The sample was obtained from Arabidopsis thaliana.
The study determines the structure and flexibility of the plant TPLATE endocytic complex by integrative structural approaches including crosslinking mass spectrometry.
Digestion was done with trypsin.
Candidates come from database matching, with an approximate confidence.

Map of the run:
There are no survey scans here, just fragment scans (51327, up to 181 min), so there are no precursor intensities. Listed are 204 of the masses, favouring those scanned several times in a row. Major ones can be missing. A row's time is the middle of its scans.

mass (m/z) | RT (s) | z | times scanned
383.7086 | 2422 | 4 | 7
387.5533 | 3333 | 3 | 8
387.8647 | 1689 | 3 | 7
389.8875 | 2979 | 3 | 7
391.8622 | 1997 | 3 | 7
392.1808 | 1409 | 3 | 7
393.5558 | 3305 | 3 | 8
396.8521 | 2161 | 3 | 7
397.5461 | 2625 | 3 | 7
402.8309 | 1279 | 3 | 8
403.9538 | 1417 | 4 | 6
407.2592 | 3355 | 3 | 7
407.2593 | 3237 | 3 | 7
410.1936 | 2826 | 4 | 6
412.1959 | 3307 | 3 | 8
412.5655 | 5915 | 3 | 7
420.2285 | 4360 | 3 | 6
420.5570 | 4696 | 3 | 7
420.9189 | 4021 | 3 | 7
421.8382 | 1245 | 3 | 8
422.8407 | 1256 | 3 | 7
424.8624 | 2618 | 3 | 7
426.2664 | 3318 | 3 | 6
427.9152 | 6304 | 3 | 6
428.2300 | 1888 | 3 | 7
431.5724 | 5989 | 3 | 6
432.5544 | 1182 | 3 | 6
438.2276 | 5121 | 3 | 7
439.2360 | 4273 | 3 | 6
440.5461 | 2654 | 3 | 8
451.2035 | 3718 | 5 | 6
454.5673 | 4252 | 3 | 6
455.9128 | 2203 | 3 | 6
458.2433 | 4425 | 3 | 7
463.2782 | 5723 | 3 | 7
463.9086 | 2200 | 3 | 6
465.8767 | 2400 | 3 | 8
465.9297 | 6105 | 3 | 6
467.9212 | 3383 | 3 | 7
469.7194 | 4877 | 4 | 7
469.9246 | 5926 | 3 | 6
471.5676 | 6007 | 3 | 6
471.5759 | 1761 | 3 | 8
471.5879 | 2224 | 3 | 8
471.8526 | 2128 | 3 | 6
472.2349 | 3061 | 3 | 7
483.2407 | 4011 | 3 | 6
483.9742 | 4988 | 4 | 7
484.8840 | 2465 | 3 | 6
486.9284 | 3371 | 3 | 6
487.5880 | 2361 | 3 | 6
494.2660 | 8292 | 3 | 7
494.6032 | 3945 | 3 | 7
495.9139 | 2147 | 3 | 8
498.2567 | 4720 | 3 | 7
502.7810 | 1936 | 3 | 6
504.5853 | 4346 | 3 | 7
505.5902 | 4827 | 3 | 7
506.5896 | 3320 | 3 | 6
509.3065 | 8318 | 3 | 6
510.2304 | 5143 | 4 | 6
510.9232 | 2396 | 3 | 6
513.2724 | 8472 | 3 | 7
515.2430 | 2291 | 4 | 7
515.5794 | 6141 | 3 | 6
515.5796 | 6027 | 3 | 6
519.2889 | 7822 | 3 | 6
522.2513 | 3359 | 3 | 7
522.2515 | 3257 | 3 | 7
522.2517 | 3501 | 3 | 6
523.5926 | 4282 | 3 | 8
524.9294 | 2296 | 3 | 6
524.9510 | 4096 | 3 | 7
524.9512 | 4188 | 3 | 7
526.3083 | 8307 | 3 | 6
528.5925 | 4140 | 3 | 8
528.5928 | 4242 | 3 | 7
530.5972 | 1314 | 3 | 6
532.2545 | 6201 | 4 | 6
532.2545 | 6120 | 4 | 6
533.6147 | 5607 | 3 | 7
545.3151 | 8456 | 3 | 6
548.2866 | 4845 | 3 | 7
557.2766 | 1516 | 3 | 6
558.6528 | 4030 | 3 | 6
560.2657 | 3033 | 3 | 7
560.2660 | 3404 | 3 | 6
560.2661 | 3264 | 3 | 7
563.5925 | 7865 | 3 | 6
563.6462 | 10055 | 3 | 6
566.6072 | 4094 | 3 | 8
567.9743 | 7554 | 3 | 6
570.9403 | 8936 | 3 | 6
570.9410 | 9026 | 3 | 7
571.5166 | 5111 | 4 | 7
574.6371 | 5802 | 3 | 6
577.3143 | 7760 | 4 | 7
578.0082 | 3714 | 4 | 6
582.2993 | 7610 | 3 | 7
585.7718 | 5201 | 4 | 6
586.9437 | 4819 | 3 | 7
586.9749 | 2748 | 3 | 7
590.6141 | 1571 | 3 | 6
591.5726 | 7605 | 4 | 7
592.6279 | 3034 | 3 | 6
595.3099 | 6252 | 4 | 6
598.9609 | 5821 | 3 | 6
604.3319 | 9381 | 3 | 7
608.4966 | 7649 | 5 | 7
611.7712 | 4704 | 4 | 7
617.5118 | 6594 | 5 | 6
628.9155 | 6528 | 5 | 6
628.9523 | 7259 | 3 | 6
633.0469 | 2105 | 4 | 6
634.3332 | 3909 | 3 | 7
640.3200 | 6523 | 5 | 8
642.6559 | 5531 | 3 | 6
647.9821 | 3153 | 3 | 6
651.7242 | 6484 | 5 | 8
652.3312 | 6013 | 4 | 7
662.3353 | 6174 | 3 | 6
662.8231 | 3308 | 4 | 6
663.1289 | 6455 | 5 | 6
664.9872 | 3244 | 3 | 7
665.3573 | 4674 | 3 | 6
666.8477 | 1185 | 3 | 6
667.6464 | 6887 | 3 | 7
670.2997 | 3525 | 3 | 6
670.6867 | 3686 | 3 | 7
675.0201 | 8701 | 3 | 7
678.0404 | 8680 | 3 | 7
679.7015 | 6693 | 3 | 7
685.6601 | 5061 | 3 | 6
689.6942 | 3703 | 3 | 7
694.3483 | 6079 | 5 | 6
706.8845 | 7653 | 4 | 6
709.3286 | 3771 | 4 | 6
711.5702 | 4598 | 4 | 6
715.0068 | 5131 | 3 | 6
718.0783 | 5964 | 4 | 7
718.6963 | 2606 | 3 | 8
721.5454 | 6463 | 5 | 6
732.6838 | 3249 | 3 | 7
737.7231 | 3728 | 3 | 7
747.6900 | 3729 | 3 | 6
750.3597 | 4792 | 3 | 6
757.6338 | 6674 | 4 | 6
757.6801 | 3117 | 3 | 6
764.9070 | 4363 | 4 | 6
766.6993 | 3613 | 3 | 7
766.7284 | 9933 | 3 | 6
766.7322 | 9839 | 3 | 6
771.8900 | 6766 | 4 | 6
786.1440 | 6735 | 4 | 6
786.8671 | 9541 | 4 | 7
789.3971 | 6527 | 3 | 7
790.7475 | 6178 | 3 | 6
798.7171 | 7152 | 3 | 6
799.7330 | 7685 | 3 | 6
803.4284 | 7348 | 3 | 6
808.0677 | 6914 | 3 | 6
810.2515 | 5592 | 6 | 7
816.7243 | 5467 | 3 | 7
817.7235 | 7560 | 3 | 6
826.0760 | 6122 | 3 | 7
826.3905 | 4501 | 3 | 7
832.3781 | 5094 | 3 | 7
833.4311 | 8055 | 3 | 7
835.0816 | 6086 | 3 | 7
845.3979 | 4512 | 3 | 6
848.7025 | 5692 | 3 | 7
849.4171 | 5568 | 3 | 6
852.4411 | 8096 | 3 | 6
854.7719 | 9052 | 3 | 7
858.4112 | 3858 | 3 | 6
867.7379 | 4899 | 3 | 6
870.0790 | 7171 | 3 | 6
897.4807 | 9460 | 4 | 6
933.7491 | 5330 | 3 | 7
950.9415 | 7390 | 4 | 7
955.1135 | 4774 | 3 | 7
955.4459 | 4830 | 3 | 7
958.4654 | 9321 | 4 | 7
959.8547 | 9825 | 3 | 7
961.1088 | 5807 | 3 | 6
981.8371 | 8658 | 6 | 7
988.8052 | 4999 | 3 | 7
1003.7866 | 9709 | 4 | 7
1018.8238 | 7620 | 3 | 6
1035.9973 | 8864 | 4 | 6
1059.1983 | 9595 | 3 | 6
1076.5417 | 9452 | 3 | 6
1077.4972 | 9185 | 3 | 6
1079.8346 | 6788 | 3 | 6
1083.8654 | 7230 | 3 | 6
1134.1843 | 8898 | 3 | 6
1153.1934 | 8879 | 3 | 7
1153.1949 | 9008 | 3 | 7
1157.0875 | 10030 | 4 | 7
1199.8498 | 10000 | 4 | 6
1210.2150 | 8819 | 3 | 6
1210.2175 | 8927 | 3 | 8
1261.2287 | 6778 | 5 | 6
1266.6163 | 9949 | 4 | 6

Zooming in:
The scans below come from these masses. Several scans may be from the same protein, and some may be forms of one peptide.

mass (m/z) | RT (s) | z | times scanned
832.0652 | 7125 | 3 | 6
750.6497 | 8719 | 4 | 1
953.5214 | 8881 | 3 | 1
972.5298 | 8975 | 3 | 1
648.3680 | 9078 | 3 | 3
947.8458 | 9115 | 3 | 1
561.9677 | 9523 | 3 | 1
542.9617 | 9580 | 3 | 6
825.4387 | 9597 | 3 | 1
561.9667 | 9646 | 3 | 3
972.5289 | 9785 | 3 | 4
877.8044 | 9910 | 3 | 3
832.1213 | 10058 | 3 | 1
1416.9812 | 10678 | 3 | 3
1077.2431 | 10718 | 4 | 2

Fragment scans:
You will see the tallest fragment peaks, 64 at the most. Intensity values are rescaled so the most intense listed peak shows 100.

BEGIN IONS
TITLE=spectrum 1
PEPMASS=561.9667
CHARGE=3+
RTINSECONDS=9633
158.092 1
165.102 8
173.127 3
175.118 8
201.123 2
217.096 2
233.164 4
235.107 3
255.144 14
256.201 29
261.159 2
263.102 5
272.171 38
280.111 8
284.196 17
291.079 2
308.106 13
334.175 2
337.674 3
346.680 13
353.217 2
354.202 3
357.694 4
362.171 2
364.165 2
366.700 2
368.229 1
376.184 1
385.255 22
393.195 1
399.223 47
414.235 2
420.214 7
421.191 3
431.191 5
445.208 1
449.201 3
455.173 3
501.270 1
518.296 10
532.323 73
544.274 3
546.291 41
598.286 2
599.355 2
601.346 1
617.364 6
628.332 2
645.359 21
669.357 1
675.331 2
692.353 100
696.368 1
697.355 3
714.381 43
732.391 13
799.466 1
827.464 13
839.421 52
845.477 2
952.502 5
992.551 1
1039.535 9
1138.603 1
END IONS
Putative peptide: [+57.0215]-LLDFVSLFC[+57.0215]FIPR, probability 75% / anything else, probability 25%
From: SH3 domain-containing protein (AXX17_At2g06100, A0A178VS05), if the peptide is right
Identified fragments: 158.09 [y1-NH3] | 173.13 [SL-CO internal] | 175.12 [y1] | 201.12 [SL internal] | 233.16 [LF-CO internal] | 235.11 [DF-CO internal] | 255.14 [y2-NH3] | 256.20 [a2] | 261.16 [LF internal] | 263.10 [DF internal] | 272.17 [y2] | 280.11 [FC[+57.0215]-CO internal] | 284.20 [b2] | 308.11 [FC[+57.0215] internal] | 334.18 [FVS internal] | 346.68 [y5 2+] | 362.17 [DFV internal] | 368.23 [y3-NH3] | 376.18 [LDF internal] | 385.26 [y3] | 399.22 [b3] | 420.21 [y6 2+] | 421.19 [LFC[+57.0215] internal] | 449.20 [DFVS internal] | 455.17 [FC[+57.0215]F internal] | 518.30 [a4] | 532.32 [y4] | 546.29 [b4] | 617.36 [a5] | 645.36 [b5] | 675.33 [y5-NH3] | 692.35 [y5] | 714.38 [b6-H2O] | 732.39 [b6] | 827.46 [b7-H2O] | 839.42 [y6] | 845.48 [b7] | 952.50 [y7] | 992.55 [b8] | 1039.54 [y8] | 1138.60 [y9]

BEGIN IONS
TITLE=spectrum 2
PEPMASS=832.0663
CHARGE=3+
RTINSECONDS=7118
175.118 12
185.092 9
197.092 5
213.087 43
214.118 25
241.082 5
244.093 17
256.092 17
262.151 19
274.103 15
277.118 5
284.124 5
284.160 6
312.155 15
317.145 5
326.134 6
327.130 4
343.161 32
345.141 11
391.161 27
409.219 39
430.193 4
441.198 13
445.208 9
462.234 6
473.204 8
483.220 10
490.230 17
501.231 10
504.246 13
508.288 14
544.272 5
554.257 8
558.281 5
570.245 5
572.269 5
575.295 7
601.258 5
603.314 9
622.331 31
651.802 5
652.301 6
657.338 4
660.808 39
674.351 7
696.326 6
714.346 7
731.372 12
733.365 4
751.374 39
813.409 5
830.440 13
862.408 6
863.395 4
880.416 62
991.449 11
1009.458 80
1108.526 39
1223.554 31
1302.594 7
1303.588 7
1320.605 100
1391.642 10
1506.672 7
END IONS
Putative peptide: VNEFIAGVGTDAPDVEEENVFSR, probability 99%
From: SH3 domain-containing protein (AXX17_At2g06100, A0A178VS05)
Identified fragments: 175.12 [y1] | 185.09 [PD-CO internal] | 197.09 [b2-NH3] | 213.09 [PD internal] | 214.12 [b2] | 244.09 [NE internal] | 256.09 [GTD-H2O internal] | 262.15 [y2] | 274.10 [GTD internal] | 277.12 [EF internal] | 284.12 [DAP internal] | 312.16 [PDV internal] | 326.13 [b3-NH3] | 343.16 [b3] | 345.14 [GTDA internal] | 391.16 [NEF internal] | 409.22 [y3] | 441.20 [PDVE internal] | 462.23 [a4] | 473.20 [b4-NH3] | 490.23 [b4] | 504.25 [NEFI internal] | 508.29 [y4] | 570.25 [PDVEE internal] | 603.31 [b5] | 622.33 [y5] | 651.80 [y11-H2O 2+] | 652.30 [y11-H2O 2+ iso1] | 660.81 [y11 2+] | 674.35 [b6] | 696.33 [y12 2+] | 714.35 [b7-NH3] | 731.37 [b7] | 733.37 [y6-H2O] | 751.37 [y6] | 813.41 [b8-NH3] | 830.44 [b8] | 862.41 [y7-H2O] | 863.40 [y7-NH3] | 880.42 [y7] | 991.45 [y8-H2O] | 1009.46 [y8] | 1108.53 [y9] | 1223.55 [y10] | 1302.59 [y11-H2O] | 1303.59 [y11-NH3] | 1320.61 [y11] | 1391.64 [y12] | 1506.67 [y13]

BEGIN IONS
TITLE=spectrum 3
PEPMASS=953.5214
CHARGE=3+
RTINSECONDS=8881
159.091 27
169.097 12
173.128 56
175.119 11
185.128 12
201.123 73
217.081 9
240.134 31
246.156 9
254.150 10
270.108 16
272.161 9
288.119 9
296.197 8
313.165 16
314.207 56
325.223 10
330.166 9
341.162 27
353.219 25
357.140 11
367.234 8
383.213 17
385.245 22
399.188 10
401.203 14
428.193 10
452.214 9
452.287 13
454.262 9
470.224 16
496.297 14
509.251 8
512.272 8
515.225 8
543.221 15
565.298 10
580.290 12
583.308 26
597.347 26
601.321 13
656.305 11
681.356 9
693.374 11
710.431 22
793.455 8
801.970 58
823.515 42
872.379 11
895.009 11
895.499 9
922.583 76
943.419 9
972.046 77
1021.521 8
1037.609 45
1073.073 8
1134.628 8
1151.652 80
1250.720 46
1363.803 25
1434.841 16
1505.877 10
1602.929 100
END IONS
Putative peptide: SIIASELSDPGWPAALVNDVLLTLHAR, probability 99%
From: SH3 domain-containing protein (AXX17_At2g06100, A0A178VS05)
Identified fragments: 159.09 [W immonium] | 169.10 [PA internal] | 173.13 [a2] | 175.12 [y1] | 185.13 [IA internal] | 201.12 [b2] | 217.08 [SE internal] | 240.13 [PAA internal] | 246.16 [y2] | 254.15 [IAS-H2O internal] | 270.11 [DPG internal] | 272.16 [IAS internal] | 288.12 [ASE internal] | 296.20 [b3-H2O] | 314.21 [b3] | 330.17 [SEL internal] | 341.16 [PGW internal] | 353.22 [PAAL internal] | 357.14 [SDPG internal] | 367.23 [b4-H2O] | 383.21 [y3] | 385.25 [b4] | 401.20 [IASE internal] | 452.29 [PAALV internal] | 454.26 [b5-H2O] | 496.30 [y4] | 509.25 [PGWPA internal] | 580.29 [PGWPAA internal] | 583.31 [b6-H2O] | 597.35 [y5] | 601.32 [b6] | 710.43 [y6] | 793.46 [y15-NH3 2+] | 801.97 [y15 2+] | 823.52 [y7] | 895.01 [y16 2+] | 922.58 [y8] | 972.05 [y18 2+] | 1037.61 [y9] | 1073.07 [y20 2+] | 1134.63 [y10-NH3] | 1151.65 [y10] | 1250.72 [y11] | 1363.80 [y12] | 1434.84 [y13] | 1505.88 [y14] | 1602.93 [y15]

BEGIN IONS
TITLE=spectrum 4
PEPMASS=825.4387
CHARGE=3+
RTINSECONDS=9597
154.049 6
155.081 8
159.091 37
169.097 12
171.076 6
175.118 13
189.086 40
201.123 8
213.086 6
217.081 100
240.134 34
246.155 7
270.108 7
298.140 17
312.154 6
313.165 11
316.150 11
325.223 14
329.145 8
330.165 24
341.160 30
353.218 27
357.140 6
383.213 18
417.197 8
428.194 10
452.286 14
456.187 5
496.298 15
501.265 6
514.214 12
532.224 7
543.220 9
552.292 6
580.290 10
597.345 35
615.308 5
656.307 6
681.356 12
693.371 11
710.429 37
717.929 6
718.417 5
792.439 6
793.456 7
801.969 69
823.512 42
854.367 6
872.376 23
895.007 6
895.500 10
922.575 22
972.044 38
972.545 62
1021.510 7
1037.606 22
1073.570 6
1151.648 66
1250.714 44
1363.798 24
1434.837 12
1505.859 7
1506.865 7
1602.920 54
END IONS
Compared with scan 3, this peptide measures about 384.25 Da lighter. The peaks in common include that scan's y10, y11, y12, y13, y15, y15 2+, y16 2+ and y18 2+.
Putative peptide: SELSDPGWPAALVNDVLLTLHAR, probability 99%
From: SH3 domain-containing protein (AXX17_At2g06100, A0A178VS05)
Identified fragments: 155.08 [PG internal] | 159.09 [W immonium] | 169.10 [PA internal] | 175.12 [y1] | 189.09 [a2] | 201.12 [LS internal] | 213.09 [DP internal] | 217.08 [b2] | 240.13 [PAA internal] | 246.16 [y2] | 270.11 [DPG internal] | 298.14 [LSD-H2O internal] | 312.15 [b3-H2O] | 316.15 [LSD internal] | 329.15 [VND internal] | 330.17 [b3] | 341.16 [PGW internal] | 353.22 [PAAL internal] | 357.14 [SDPG internal] | 383.21 [y3] | 417.20 [b4] | 452.29 [PAALV internal] | 456.19 [DPGW internal] | 496.30 [y4] | 514.21 [b5-H2O] | 532.22 [b5] | 580.29 [PGWPAA internal] | 597.35 [y5] | 710.43 [y6] | 717.93 [y13 2+] | 793.46 [y15-NH3 2+] | 801.97 [y15 2+] | 823.51 [y7] | 854.37 [b8-H2O] | 872.38 [b8] | 895.01 [y16 2+] | 922.58 [y8] | 972.04 [y18 2+] | 972.55 [y18 2+ iso1] | 1037.61 [y9] | 1151.65 [y10] | 1250.71 [y11] | 1363.80 [y12] | 1434.84 [y13] | 1602.92 [y15]

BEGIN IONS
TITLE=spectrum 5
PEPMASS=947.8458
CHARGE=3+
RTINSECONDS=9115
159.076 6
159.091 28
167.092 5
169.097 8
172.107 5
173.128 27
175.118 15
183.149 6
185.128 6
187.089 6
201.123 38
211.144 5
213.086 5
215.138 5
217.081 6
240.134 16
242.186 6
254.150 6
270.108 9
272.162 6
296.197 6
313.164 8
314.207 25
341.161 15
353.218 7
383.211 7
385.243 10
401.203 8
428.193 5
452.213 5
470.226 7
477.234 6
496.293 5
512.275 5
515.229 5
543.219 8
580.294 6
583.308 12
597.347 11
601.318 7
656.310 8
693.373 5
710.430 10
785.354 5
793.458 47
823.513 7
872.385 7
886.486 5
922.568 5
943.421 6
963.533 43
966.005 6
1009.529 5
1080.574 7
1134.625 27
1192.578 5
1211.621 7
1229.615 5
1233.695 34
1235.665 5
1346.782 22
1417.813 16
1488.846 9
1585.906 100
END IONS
Relative to scan 3, the neutral mass is about 17.03 Da lighter. The peaks in common include that scan's b4, b6, y1, y3, y4, y5, y6 and y7. Shifted by that mass: that scan's y10 to 1134.63, y11 to 1233.70, y12 to 1346.78, y13 to 1417.81, y14 to 1488.85.
Putative peptide: SIIASELSDPGWPAALVN[-17.0265]DVLLTLHAR, probability 75% / anything else, probability 25%
From: SH3 domain-containing protein (AXX17_At2g06100, A0A178VS05), if the peptide is right
Identified fragments: 159.08 [AS internal] | 159.09 [W immonium] | 169.10 [PA internal] | 173.13 [a2] | 175.12 [y1] | 185.13 [IA internal] | 201.12 [b2] | 213.09 [DP internal] | 215.14 [LT internal] | 217.08 [SE internal] | 240.13 [PAA internal] | 254.15 [IAS-H2O internal] | 270.11 [DPG internal] | 272.16 [IAS internal] | 296.20 [b3-H2O] | 314.21 [b3] | 341.16 [PGW internal] | 353.22 [PAAL internal] | 383.21 [y3] | 385.24 [b4] | 401.20 [IASE internal] | 496.29 [y4] | 583.31 [b6-H2O] | 597.35 [y5] | 601.32 [b6] | 710.43 [y6] | 793.46 [y15 2+] | 823.51 [y7] | 886.49 [y16 2+] | 963.53 [y18 2+] | 1134.63 [y10] | 1233.70 [y11] | 1346.78 [y12] | 1417.81 [y13] | 1488.85 [y14] | 1585.91 [y15]

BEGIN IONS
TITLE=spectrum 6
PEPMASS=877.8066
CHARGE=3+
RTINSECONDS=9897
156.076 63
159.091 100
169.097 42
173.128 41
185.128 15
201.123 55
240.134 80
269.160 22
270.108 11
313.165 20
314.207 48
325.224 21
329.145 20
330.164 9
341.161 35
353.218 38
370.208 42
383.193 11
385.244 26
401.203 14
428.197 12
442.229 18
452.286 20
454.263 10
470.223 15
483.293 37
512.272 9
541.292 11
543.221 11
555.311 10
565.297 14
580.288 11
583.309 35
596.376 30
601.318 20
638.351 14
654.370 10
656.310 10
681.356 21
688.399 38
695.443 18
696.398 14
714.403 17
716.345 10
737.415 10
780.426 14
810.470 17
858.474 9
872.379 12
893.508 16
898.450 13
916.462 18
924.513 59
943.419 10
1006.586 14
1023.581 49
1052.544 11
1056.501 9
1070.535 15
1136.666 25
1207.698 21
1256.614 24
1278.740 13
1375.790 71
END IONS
Against scan 3, the neutral mass is about 227.14 Da lighter. Shared peaks include that scan's b2, b3, b4 and b6. Shifted by that mass: that scan's y4 to 269.16 (y2 here), y5 to 370.21 (y3 here), y6 to 483.29 (y4 here), y7 to 596.38 (y5 here), y8 to 695.44 (y6 here).
Putative peptide: SIIASELSDPGWPAALVNDVLLTLH, probability 99%
From: SH3 domain-containing protein (AXX17_At2g06100, A0A178VS05)
Identified fragments: 156.08 [y1] | 159.09 [W immonium] | 169.10 [PA internal] | 173.13 [a2] | 185.13 [IA internal] | 201.12 [b2] | 240.13 [PAA internal] | 269.16 [y2] | 270.11 [DPG internal] | 314.21 [b3] | 329.15 [VND internal] | 330.16 [SEL internal] | 341.16 [PGW internal] | 353.22 [PAAL internal] | 370.21 [y3] | 385.24 [b4] | 401.20 [IASE internal] | 442.23 [LVND internal] | 452.29 [PAALV internal] | 454.26 [b5-H2O] | 483.29 [y4] | 580.29 [PGWPAA internal] | 583.31 [b6-H2O] | 596.38 [y5] | 601.32 [b6] | 688.40 [y13 2+] | 695.44 [y6] | 696.40 [b7-H2O] | 714.40 [b7] | 810.47 [y7] | 858.47 [y16 2+] | 898.45 [b9-H2O] | 916.46 [b9] | 924.51 [y8] | 1023.58 [y9] | 1070.54 [b11] | 1136.67 [y10] | 1207.70 [y11] | 1256.61 [b12] | 1278.74 [y12] | 1375.79 [y13]

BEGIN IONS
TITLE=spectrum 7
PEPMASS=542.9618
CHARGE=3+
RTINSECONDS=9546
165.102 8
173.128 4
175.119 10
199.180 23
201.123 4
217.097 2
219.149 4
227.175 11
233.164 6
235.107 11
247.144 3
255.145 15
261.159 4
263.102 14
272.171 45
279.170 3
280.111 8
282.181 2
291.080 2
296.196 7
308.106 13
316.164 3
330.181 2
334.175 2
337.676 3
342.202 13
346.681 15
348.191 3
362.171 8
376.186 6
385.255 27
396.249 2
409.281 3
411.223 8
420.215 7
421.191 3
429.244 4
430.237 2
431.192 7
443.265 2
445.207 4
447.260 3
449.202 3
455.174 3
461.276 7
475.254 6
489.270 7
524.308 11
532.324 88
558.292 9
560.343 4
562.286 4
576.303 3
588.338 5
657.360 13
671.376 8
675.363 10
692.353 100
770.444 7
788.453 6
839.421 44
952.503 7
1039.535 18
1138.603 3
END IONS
Putative peptide: LLDFVSLFC[+57.0215]FIPR, probability 99%
From: SH3 domain-containing protein (AXX17_At2g06100, A0A178VS05)
Identified fragments: 173.13 [SL-CO internal] | 175.12 [y1] | 199.18 [a2] | 201.12 [SL internal] | 219.15 [FV-CO internal] | 227.18 [b2] | 233.16 [LF-CO internal] | 235.11 [DF-CO internal] | 247.14 [FV internal] | 255.15 [y2-NH3] | 261.16 [LF internal] | 263.10 [DF internal] | 272.17 [y2] | 280.11 [FC[+57.0215]-CO internal] | 308.11 [FC[+57.0215] internal] | 316.16 [FVS-H2O internal] | 330.18 [SLF-H2O internal] | 334.18 [FVS internal] | 342.20 [b3] | 346.68 [y5 2+] | 348.19 [SLF internal] | 362.17 [DFV internal] | 376.19 [LDF internal] | 385.26 [y3] | 420.22 [y6 2+] | 421.19 [LFC[+57.0215] internal] | 447.26 [FVSL internal] | 449.20 [DFVS internal] | 455.17 [FC[+57.0215]F internal] | 461.28 [a4] | 475.25 [LDFV internal] | 489.27 [b4] | 532.32 [y4] | 560.34 [a5] | 588.34 [b5] | 657.36 [b6-H2O] | 692.35 [y5] | 770.44 [b7-H2O] | 788.45 [b7] | 839.42 [y6] | 952.50 [y7] | 1039.54 [y8] | 1138.60 [y9]

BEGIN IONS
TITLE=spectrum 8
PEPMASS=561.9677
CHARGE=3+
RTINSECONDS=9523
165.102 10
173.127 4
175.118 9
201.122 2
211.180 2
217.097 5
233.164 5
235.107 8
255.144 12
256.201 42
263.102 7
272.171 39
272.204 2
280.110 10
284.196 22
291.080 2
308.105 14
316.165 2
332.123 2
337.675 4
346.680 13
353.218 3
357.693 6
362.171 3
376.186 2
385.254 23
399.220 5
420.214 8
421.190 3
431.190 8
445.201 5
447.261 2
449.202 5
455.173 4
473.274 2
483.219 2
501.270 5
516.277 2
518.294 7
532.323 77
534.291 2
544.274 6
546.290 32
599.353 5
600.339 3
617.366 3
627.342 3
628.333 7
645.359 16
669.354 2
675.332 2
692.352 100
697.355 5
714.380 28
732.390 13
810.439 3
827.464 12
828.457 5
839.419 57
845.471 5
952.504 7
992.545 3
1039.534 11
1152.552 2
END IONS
Against scan 7, this peptide measures about 57.02 Da heavier. The peaks in common include that scan's y3, y4, y5, y5 2+, y6, y6 2+, y7 and y8. Shifted by that mass: that scan's b2 to 284.20, b3 to 399.22, b4 to 546.29, b5 to 645.36, b7 to 845.47.
Putative peptide: [+57.0215]-LLDFVSLFC[+57.0215]FIPR, probability 65% / anything else, probability 35%
From: SH3 domain-containing protein (AXX17_At2g06100, A0A178VS05), if the peptide is right
Identified fragments: 173.13 [SL-CO internal] | 175.12 [y1] | 201.12 [SL internal] | 235.11 [DF-CO internal] | 255.14 [y2-NH3] | 256.20 [a2] | 263.10 [DF internal] | 272.17 [y2] | 280.11 [FC[+57.0215]-CO internal] | 284.20 [b2] | 308.11 [FC[+57.0215] internal] | 346.68 [y5 2+] | 362.17 [DFV internal] | 376.19 [LDF internal] | 385.25 [y3] | 399.22 [b3] | 420.21 [y6 2+] | 421.19 [LFC[+57.0215] internal] | 447.26 [FVSL internal] | 449.20 [DFVS internal] | 455.17 [FC[+57.0215]F internal] | 518.29 [a4] | 532.32 [y4] | 546.29 [b4] | 617.37 [a5] | 627.34 [b5-H2O] | 645.36 [b5] | 675.33 [y5-NH3] | 692.35 [y5] | 714.38 [b6-H2O] | 732.39 [b6] | 827.46 [b7-H2O] | 839.42 [y6] | 845.47 [b7] | 952.50 [y7] | 992.55 [b8] | 1039.53 [y8]

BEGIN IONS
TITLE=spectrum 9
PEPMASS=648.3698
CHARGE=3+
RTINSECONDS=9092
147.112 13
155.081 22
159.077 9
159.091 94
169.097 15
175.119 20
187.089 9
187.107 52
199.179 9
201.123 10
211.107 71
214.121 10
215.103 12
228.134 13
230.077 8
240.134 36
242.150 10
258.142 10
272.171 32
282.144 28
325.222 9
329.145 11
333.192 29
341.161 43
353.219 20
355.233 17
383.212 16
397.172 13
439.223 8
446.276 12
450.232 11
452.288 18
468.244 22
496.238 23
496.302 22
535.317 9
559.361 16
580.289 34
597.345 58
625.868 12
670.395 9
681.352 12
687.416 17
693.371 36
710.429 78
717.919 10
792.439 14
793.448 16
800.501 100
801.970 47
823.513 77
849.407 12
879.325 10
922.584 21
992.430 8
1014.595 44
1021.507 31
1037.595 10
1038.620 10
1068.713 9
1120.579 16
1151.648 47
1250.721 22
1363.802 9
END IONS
Relative to scan 4, this peptide measures about 531.21 Da lighter. The peaks in common include scan 4's y7, y8, y9, y10, y11, y12, y13 2+ and y15 2+. Shifted by that mass: scan 4's b8 to 341.16 (b3 here).
Putative peptide: PGWPAALVNDVLLTLHAR, probability 99%
From: SH3 domain-containing protein (AXX17_At2g06100, A0A178VS05)
Identified fragments: 155.08 [b2] | 159.09 [W immonium] | 169.10 [PA internal] | 175.12 [y1] | 187.11 [DV-CO internal] | 215.10 [DV internal] | 230.08 [ND internal] | 240.13 [PAA internal] | 329.15 [VND internal] | 341.16 [b3] | 353.22 [PAAL internal] | 355.23 [AALV internal] | 383.21 [y3] | 452.29 [PAALV internal] | 496.30 [y4] | 580.29 [b6] | 597.35 [y5] | 625.87 [y11 2+] | 693.37 [b7] | 710.43 [y6] | 717.92 [y13 2+] | 792.44 [b8] | 793.45 [y15-NH3 2+] | 801.97 [y15 2+] | 823.51 [y7] | 922.58 [y8] | 1021.51 [b10] | 1037.60 [y9] | 1120.58 [b11] | 1151.65 [y10] | 1250.72 [y11] | 1363.80 [y12]

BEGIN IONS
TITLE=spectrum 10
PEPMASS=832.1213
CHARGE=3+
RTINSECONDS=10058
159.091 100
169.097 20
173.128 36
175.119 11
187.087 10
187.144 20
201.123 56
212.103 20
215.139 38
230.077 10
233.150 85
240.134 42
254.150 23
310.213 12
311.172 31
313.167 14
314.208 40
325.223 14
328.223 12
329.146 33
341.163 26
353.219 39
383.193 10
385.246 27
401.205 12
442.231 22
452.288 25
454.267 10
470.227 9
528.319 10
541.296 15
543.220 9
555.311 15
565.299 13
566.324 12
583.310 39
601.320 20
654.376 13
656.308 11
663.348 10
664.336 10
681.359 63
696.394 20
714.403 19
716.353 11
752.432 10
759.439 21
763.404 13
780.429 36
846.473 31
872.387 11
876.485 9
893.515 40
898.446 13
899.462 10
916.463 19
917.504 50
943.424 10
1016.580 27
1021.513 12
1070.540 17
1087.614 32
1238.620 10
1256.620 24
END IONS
Compared with scan 6, this peptide measures about 137.06 Da lighter. Shared peaks include that scan's b2, b3, b4, b6, b7, b9, b11 and b12. Shifted by that mass: that scan's y3 to 233.15 (y2 here).
Putative peptide: SIIASELSDPGWPAALVNDVLLTL, probability 90%
From: SH3 domain-containing protein (AXX17_At2g06100, A0A178VS05)
Identified fragments: 159.09 [W immonium] | 173.13 [a2] | 201.12 [b2] | 215.14 [y2-H2O] | 233.15 [y2] | 240.13 [PAA internal] | 314.21 [b3] | 328.22 [y3-H2O] | 329.15 [VND internal] | 341.16 [PGW internal] | 353.22 [PAAL internal] | 385.25 [b4] | 401.21 [IASE internal] | 442.23 [LVND internal] | 452.29 [PAALV internal] | 454.27 [b5-H2O] | 583.31 [b6-H2O] | 601.32 [b6] | 696.39 [b7-H2O] | 714.40 [b7] | 898.45 [b9-H2O] | 916.46 [b9] | 1070.54 [b11] | 1238.62 [b12-H2O] | 1256.62 [b12]

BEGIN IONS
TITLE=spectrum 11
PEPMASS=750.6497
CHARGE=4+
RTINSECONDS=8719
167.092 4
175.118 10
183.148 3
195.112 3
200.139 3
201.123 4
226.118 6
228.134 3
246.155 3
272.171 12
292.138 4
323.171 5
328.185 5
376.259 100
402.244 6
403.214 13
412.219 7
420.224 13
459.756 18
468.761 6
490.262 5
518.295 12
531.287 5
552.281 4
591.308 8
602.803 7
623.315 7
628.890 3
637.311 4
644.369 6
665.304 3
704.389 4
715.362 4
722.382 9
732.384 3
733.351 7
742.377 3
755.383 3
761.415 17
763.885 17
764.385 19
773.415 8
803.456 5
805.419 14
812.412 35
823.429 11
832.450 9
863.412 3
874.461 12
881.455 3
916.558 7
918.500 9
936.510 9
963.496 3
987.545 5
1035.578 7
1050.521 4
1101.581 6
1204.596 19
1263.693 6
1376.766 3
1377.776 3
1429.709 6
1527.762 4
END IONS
Putative peptide: HTALEAVTIVLDLPPPQPGSMAGLTSIDR, probability 99%
From: SH3 domain-containing protein (AXX17_At2g06100, A0A178VS05)
Identified fragments: 175.12 [y1] | 195.11 [PP internal] | 201.12 [VT internal] | 226.12 [PQ internal] | 292.14 [b3-H2O] | 323.17 [PPQ internal] | 328.19 [VLD internal] | 403.21 [b8-H2O 2+] | 412.22 [b8 2+] | 420.22 [PPPQ internal] | 459.76 [b9-H2O 2+] | 468.76 [b9 2+] | 490.26 [y4] | 518.30 [b10 2+] | 552.28 [b5] | 591.31 [y5] | 602.80 [y12 2+] | 623.32 [b6] | 704.39 [y6] | 715.36 [y14 2+] | 722.38 [b7] | 761.42 [y7] | 763.89 [y15 2+] | 764.39 [y15 2+ iso1] | 805.42 [b8-H2O] | 812.41 [y16 2+] | 823.43 [b8] | 832.45 [y8] | 918.50 [b9-H2O] | 936.51 [b9] | 963.50 [y9] | 1035.58 [b10] | 1050.52 [y10] | 1204.60 [y12] | 1263.69 [b12] | 1376.77 [b13] | 1377.78 [b13 iso1] | 1429.71 [y14]

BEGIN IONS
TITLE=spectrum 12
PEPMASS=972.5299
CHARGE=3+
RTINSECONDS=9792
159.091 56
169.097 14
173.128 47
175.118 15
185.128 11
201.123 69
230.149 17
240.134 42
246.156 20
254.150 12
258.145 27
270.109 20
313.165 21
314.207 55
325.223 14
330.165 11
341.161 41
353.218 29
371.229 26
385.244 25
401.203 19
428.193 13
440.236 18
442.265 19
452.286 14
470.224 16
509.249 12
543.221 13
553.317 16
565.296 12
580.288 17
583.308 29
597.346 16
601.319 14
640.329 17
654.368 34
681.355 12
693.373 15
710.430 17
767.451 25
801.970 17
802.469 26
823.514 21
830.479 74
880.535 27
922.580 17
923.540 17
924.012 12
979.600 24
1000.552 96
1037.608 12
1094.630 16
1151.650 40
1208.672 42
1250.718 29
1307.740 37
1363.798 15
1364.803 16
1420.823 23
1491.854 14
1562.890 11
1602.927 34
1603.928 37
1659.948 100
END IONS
Against scan 3, the neutral mass is about 57.03 Da heavier. The peaks in common include that scan's b2, b3, b4, b6, y1 and y2. Moved by the same mass: that scan's y3 to 440.24, y4 to 553.32, y5 to 654.37, y6 to 767.45, y7 to 880.54.
Putative peptide: SIIASELSDPGWPAALVNDVLLTLH[+57.0215]AR, probability 90%
From: SH3 domain-containing protein (AXX17_At2g06100, A0A178VS05)
Identified fragments: 159.09 [W immonium] | 169.10 [PA internal] | 173.13 [a2] | 175.12 [y1] | 185.13 [IA internal] | 201.12 [b2] | 240.13 [PAA internal] | 246.16 [y2] | 270.11 [DPG internal] | 314.21 [b3] | 330.17 [SEL internal] | 341.16 [PGW internal] | 353.22 [PAAL internal] | 385.24 [b4] | 401.20 [IASE internal] | 440.24 [y3] | 452.29 [PAALV internal] | 509.25 [PGWPA internal] | 553.32 [y4] | 580.29 [PGWPAA internal] | 583.31 [b6-H2O] | 601.32 [b6] | 654.37 [y5] | 767.45 [y6] | 830.48 [y15 2+] | 880.54 [y7] | 979.60 [y8] | 1000.55 [y18 2+] | 1094.63 [y9] | 1208.67 [y10] | 1307.74 [y11] | 1420.82 [y12] | 1491.85 [y13] | 1562.89 [y14] | 1659.95 [y15]

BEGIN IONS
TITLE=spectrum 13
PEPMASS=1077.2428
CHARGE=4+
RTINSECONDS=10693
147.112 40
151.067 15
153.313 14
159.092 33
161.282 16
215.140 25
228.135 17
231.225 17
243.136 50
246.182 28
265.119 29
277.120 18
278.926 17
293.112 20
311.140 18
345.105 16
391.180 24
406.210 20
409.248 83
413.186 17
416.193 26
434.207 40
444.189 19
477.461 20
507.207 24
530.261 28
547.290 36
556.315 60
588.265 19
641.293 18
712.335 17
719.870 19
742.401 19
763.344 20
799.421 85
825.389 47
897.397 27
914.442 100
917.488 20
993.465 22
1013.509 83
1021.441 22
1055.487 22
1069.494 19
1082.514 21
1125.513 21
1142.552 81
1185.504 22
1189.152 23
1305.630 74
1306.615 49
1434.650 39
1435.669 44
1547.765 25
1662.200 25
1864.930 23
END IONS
Putative peptide: no confident match

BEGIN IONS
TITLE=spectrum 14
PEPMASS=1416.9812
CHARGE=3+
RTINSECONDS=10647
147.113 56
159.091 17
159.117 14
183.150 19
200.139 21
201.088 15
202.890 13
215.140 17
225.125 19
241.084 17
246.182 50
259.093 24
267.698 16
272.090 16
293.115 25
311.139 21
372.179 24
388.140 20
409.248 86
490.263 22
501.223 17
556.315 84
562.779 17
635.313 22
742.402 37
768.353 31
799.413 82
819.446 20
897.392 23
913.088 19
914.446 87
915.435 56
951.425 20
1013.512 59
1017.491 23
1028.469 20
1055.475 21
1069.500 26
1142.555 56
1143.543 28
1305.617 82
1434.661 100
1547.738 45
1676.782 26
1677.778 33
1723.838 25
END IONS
Putative peptide: FGTALYDFTAGGDDELNLTAEEELEIEYEVDGWFYVK, probability 90%
From: SH3 domain-containing protein (AXX17_At2g06100, A0A178VS05)
Identified fragments: 147.11 [y1] | 159.09 [W immonium] | 201.09 [AE internal] | 215.14 [LT internal] | 241.08 [EE-H2O internal] | 246.18 [y2] | 259.09 [EE internal] | 293.12 [EY internal] | 311.14 [FY internal] | 372.18 [EEL internal] | 409.25 [y3] | 490.26 [b5] | 501.22 [EEEL internal] | 556.32 [y4] | 562.78 [y9-H2O 2+] | 635.31 [b6-H2O] | 742.40 [y5] | 768.35 [b7] | 799.41 [y6] | 914.45 [y7] | 915.44 [b8] | 1013.51 [y8] | 1069.50 [b10-H2O] | 1142.56 [y9] | 1305.62 [y10] | 1434.66 [y11] | 1547.74 [y12] | 1676.78 [y13] | 1677.78 [y13 iso1]

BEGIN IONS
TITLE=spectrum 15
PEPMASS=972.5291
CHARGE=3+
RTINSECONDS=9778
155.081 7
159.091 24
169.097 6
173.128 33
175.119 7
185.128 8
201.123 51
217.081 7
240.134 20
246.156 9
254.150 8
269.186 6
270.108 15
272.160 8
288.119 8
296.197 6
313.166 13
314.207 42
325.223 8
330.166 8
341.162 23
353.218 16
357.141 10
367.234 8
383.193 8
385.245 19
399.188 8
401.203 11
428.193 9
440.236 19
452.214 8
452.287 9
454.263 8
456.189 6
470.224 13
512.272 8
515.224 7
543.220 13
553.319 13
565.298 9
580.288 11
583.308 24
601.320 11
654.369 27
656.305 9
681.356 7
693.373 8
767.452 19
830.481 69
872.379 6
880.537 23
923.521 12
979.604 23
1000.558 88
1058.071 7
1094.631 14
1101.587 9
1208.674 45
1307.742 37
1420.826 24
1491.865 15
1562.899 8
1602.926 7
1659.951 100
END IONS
Same precursor as scan 12 and at about the same time. Recurring here: scan 12's y10, y11, y12, y13, y14, y15, y15 2+ and y18 2+.
Putative peptide: SIIASELSDPGWPAALVNDVLLTLH[+57.0215]AR, probability 90%
From: SH3 domain-containing protein (AXX17_At2g06100, A0A178VS05)
Identified fragments: 155.08 [PG internal] | 159.09 [W immonium] | 169.10 [PA internal] | 173.13 [a2] | 175.12 [y1] | 185.13 [IA internal] | 201.12 [b2] | 217.08 [SE internal] | 240.13 [PAA internal] | 246.16 [y2] | 254.15 [IAS-H2O internal] | 270.11 [DPG internal] | 272.16 [IAS internal] | 288.12 [ASE internal] | 296.20 [b3-H2O] | 314.21 [b3] | 330.17 [SEL internal] | 341.16 [PGW internal] | 353.22 [PAAL internal] | 357.14 [SDPG internal] | 367.23 [b4-H2O] | 385.25 [b4] | 401.20 [IASE internal] | 440.24 [y3] | 452.29 [PAALV internal] | 454.26 [b5-H2O] | 456.19 [DPGW internal] | 553.32 [y4] | 580.29 [PGWPAA internal] | 583.31 [b6-H2O] | 601.32 [b6] | 654.37 [y5] | 767.45 [y6] | 830.48 [y15 2+] | 880.54 [y7] | 923.52 [y16 2+] | 979.60 [y8] | 1000.56 [y18 2+] | 1058.07 [y19 2+] | 1094.63 [y9] | 1101.59 [y20 2+] | 1208.67 [y10] | 1307.74 [y11] | 1420.83 [y12] | 1491.87 [y13] | 1562.90 [y14] | 1659.95 [y15]

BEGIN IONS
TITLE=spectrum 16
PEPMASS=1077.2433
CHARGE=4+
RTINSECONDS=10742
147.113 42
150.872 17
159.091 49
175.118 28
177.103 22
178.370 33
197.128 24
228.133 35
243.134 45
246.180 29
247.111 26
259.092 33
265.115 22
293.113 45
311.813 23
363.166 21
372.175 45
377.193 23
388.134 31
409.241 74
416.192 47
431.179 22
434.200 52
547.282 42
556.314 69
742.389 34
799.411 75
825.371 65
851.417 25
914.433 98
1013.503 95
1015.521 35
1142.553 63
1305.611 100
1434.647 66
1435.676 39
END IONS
Putative peptide: [+57.0215]-FGTALYDFTAGGDDELNLTAEEELEIEYEVDGWFYVK, probability 40% / anything else, probability 60%
From: SH3 domain-containing protein (AXX17_At2g06100, A0A178VS05), if the peptide is right
Identified fragments: 147.11 [y1] | 159.09 [W immonium] | 177.10 [a1] | 228.13 [LN internal] | 243.13 [EL internal] | 246.18 [y2] | 259.09 [EE internal] | 265.12 [EY-CO internal] | 293.11 [EY internal] | 363.17 [b3] | 372.18 [EEL internal] | 388.13 [EEE internal] | 409.24 [y3] | 416.19 [b4-H2O] | 434.20 [b4] | 547.28 [b5] | 556.31 [y4] | 742.39 [y5] | 799.41 [y6] | 825.37 [b7] | 914.43 [y7] | 1013.50 [y8] | 1142.55 [y9] | 1305.61 [y10] | 1434.65 [y11]

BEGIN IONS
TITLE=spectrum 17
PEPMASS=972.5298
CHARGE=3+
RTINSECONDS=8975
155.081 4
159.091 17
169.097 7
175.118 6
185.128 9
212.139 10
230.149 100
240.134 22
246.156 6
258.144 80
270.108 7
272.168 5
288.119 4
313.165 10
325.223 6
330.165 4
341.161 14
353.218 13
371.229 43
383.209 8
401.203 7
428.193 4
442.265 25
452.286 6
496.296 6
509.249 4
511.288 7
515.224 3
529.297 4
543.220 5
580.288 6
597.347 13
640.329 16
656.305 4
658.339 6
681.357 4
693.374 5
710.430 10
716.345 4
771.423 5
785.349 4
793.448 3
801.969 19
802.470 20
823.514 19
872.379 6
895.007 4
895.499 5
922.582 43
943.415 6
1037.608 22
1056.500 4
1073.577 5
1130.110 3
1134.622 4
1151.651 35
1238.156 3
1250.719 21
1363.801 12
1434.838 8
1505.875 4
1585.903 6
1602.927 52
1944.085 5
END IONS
Against scan 3, this peptide measures about 57.03 Da heavier. Shared peaks include that scan's y10, y11, y12, y13, y14, y15, y15 2+ and y16 2+. Moved by the same mass: that scan's b2 to 258.14, b3 to 371.23, b4 to 442.27, b6 to 658.34.
Putative peptide: [+57.0215]-SIIASELSDPGWPAALVNDVLLTLHAR, probability 75% / anything else, probability 25%
From: SH3 domain-containing protein (AXX17_At2g06100, A0A178VS05), if the peptide is right
Identified fragments: 155.08 [PG internal] | 159.09 [W immonium] | 169.10 [PA internal] | 175.12 [y1] | 185.13 [IA internal] | 230.15 [a2] | 240.13 [b2-H2O] | 246.16 [y2] | 258.14 [b2] | 270.11 [DPG internal] | 288.12 [ASE internal] | 330.17 [SEL internal] | 341.16 [PGW internal] | 353.22 [b3-H2O] | 371.23 [b3] | 401.20 [IASE internal] | 442.27 [b4] | 452.29 [PAALV internal] | 496.30 [y4] | 509.25 [PGWPA internal] | 511.29 [b5-H2O] | 529.30 [b5] | 580.29 [PGWPAA internal] | 597.35 [y5] | 640.33 [b6-H2O] | 658.34 [b6] | 710.43 [y6] | 771.42 [b7] | 793.45 [y15-NH3 2+] | 801.97 [y15 2+] | 802.47 [y15 2+ iso1] | 823.51 [y7] | 895.01 [y16 2+] | 922.58 [y8] | 1037.61 [y9] | 1134.62 [y10-NH3] | 1151.65 [y10] | 1250.72 [y11] | 1363.80 [y12] | 1434.84 [y13] | 1505.88 [y14] | 1585.90 [y15-NH3] | 1602.93 [y15]

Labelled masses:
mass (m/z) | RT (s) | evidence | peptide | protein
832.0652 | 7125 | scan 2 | VNEFIAGVGTDAPDVEEENVFSR | SH3 domain-containing protein (A0A178VS05)
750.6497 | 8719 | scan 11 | HTALEAVTIVLDLPPPQPGSMAGLTSIDR | SH3 domain-containing protein (A0A178VS05)
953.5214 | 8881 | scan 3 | SIIASELSDPGWPAALVNDVLLTLHAR | SH3 domain-containing protein (A0A178VS05)
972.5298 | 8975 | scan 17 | [+57.0215]-SIIASELSDPGWPAALVNDVLLTLHAR (uncertain) | SH3 domain-containing protein (A0A178VS05), if the peptide is right
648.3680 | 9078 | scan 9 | PGWPAALVNDVLLTLHAR | SH3 domain-containing protein (A0A178VS05)
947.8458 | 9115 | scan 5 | SIIASELSDPGWPAALVN[-17.0265]DVLLTLHAR (uncertain) | SH3 domain-containing protein (A0A178VS05), if the peptide is right
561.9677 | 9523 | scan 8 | [+57.0215]-LLDFVSLFC[+57.0215]FIPR (uncertain) | SH3 domain-containing protein (A0A178VS05), if the peptide is right
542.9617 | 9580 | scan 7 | LLDFVSLFC[+57.0215]FIPR | SH3 domain-containing protein (A0A178VS05)
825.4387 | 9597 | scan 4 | SELSDPGWPAALVNDVLLTLHAR | SH3 domain-containing protein (A0A178VS05)
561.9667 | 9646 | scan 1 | [+57.0215]-LLDFVSLFC[+57.0215]FIPR (uncertain) | SH3 domain-containing protein (A0A178VS05), if the peptide is right
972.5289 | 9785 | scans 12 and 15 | SIIASELSDPGWPAALVNDVLLTLH[+57.0215]AR | SH3 domain-containing protein (A0A178VS05)
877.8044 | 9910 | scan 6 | SIIASELSDPGWPAALVNDVLLTLH | SH3 domain-containing protein (A0A178VS05)
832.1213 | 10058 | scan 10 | SIIASELSDPGWPAALVNDVLLTL | SH3 domain-containing protein (A0A178VS05)
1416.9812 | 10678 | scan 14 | FGTALYDFTAGGDDELNLTAEEELEIEYEVDGWFYVK | SH3 domain-containing protein (A0A178VS05)
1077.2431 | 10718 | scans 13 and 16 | [+57.0215]-FGTALYDFTAGGDDELNLTAEEELEIEYEVDGWFYVK (only a guess) | SH3 domain-containing protein (A0A178VS05), if the peptide is right

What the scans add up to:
- Scans 2, 3, 4, 6, 7, 9, 10, 11, 12, 14 and 15: 9 peptides of SH3 domain-containing protein (AXX17_At2g06100, A0A178VS05). These scans cover residues 597-623, 671-699, 889-901, 988-1010 and 1138-1174 of its 1196 residues. Scans 1, 5, 8, 16 and 17 may belong here too.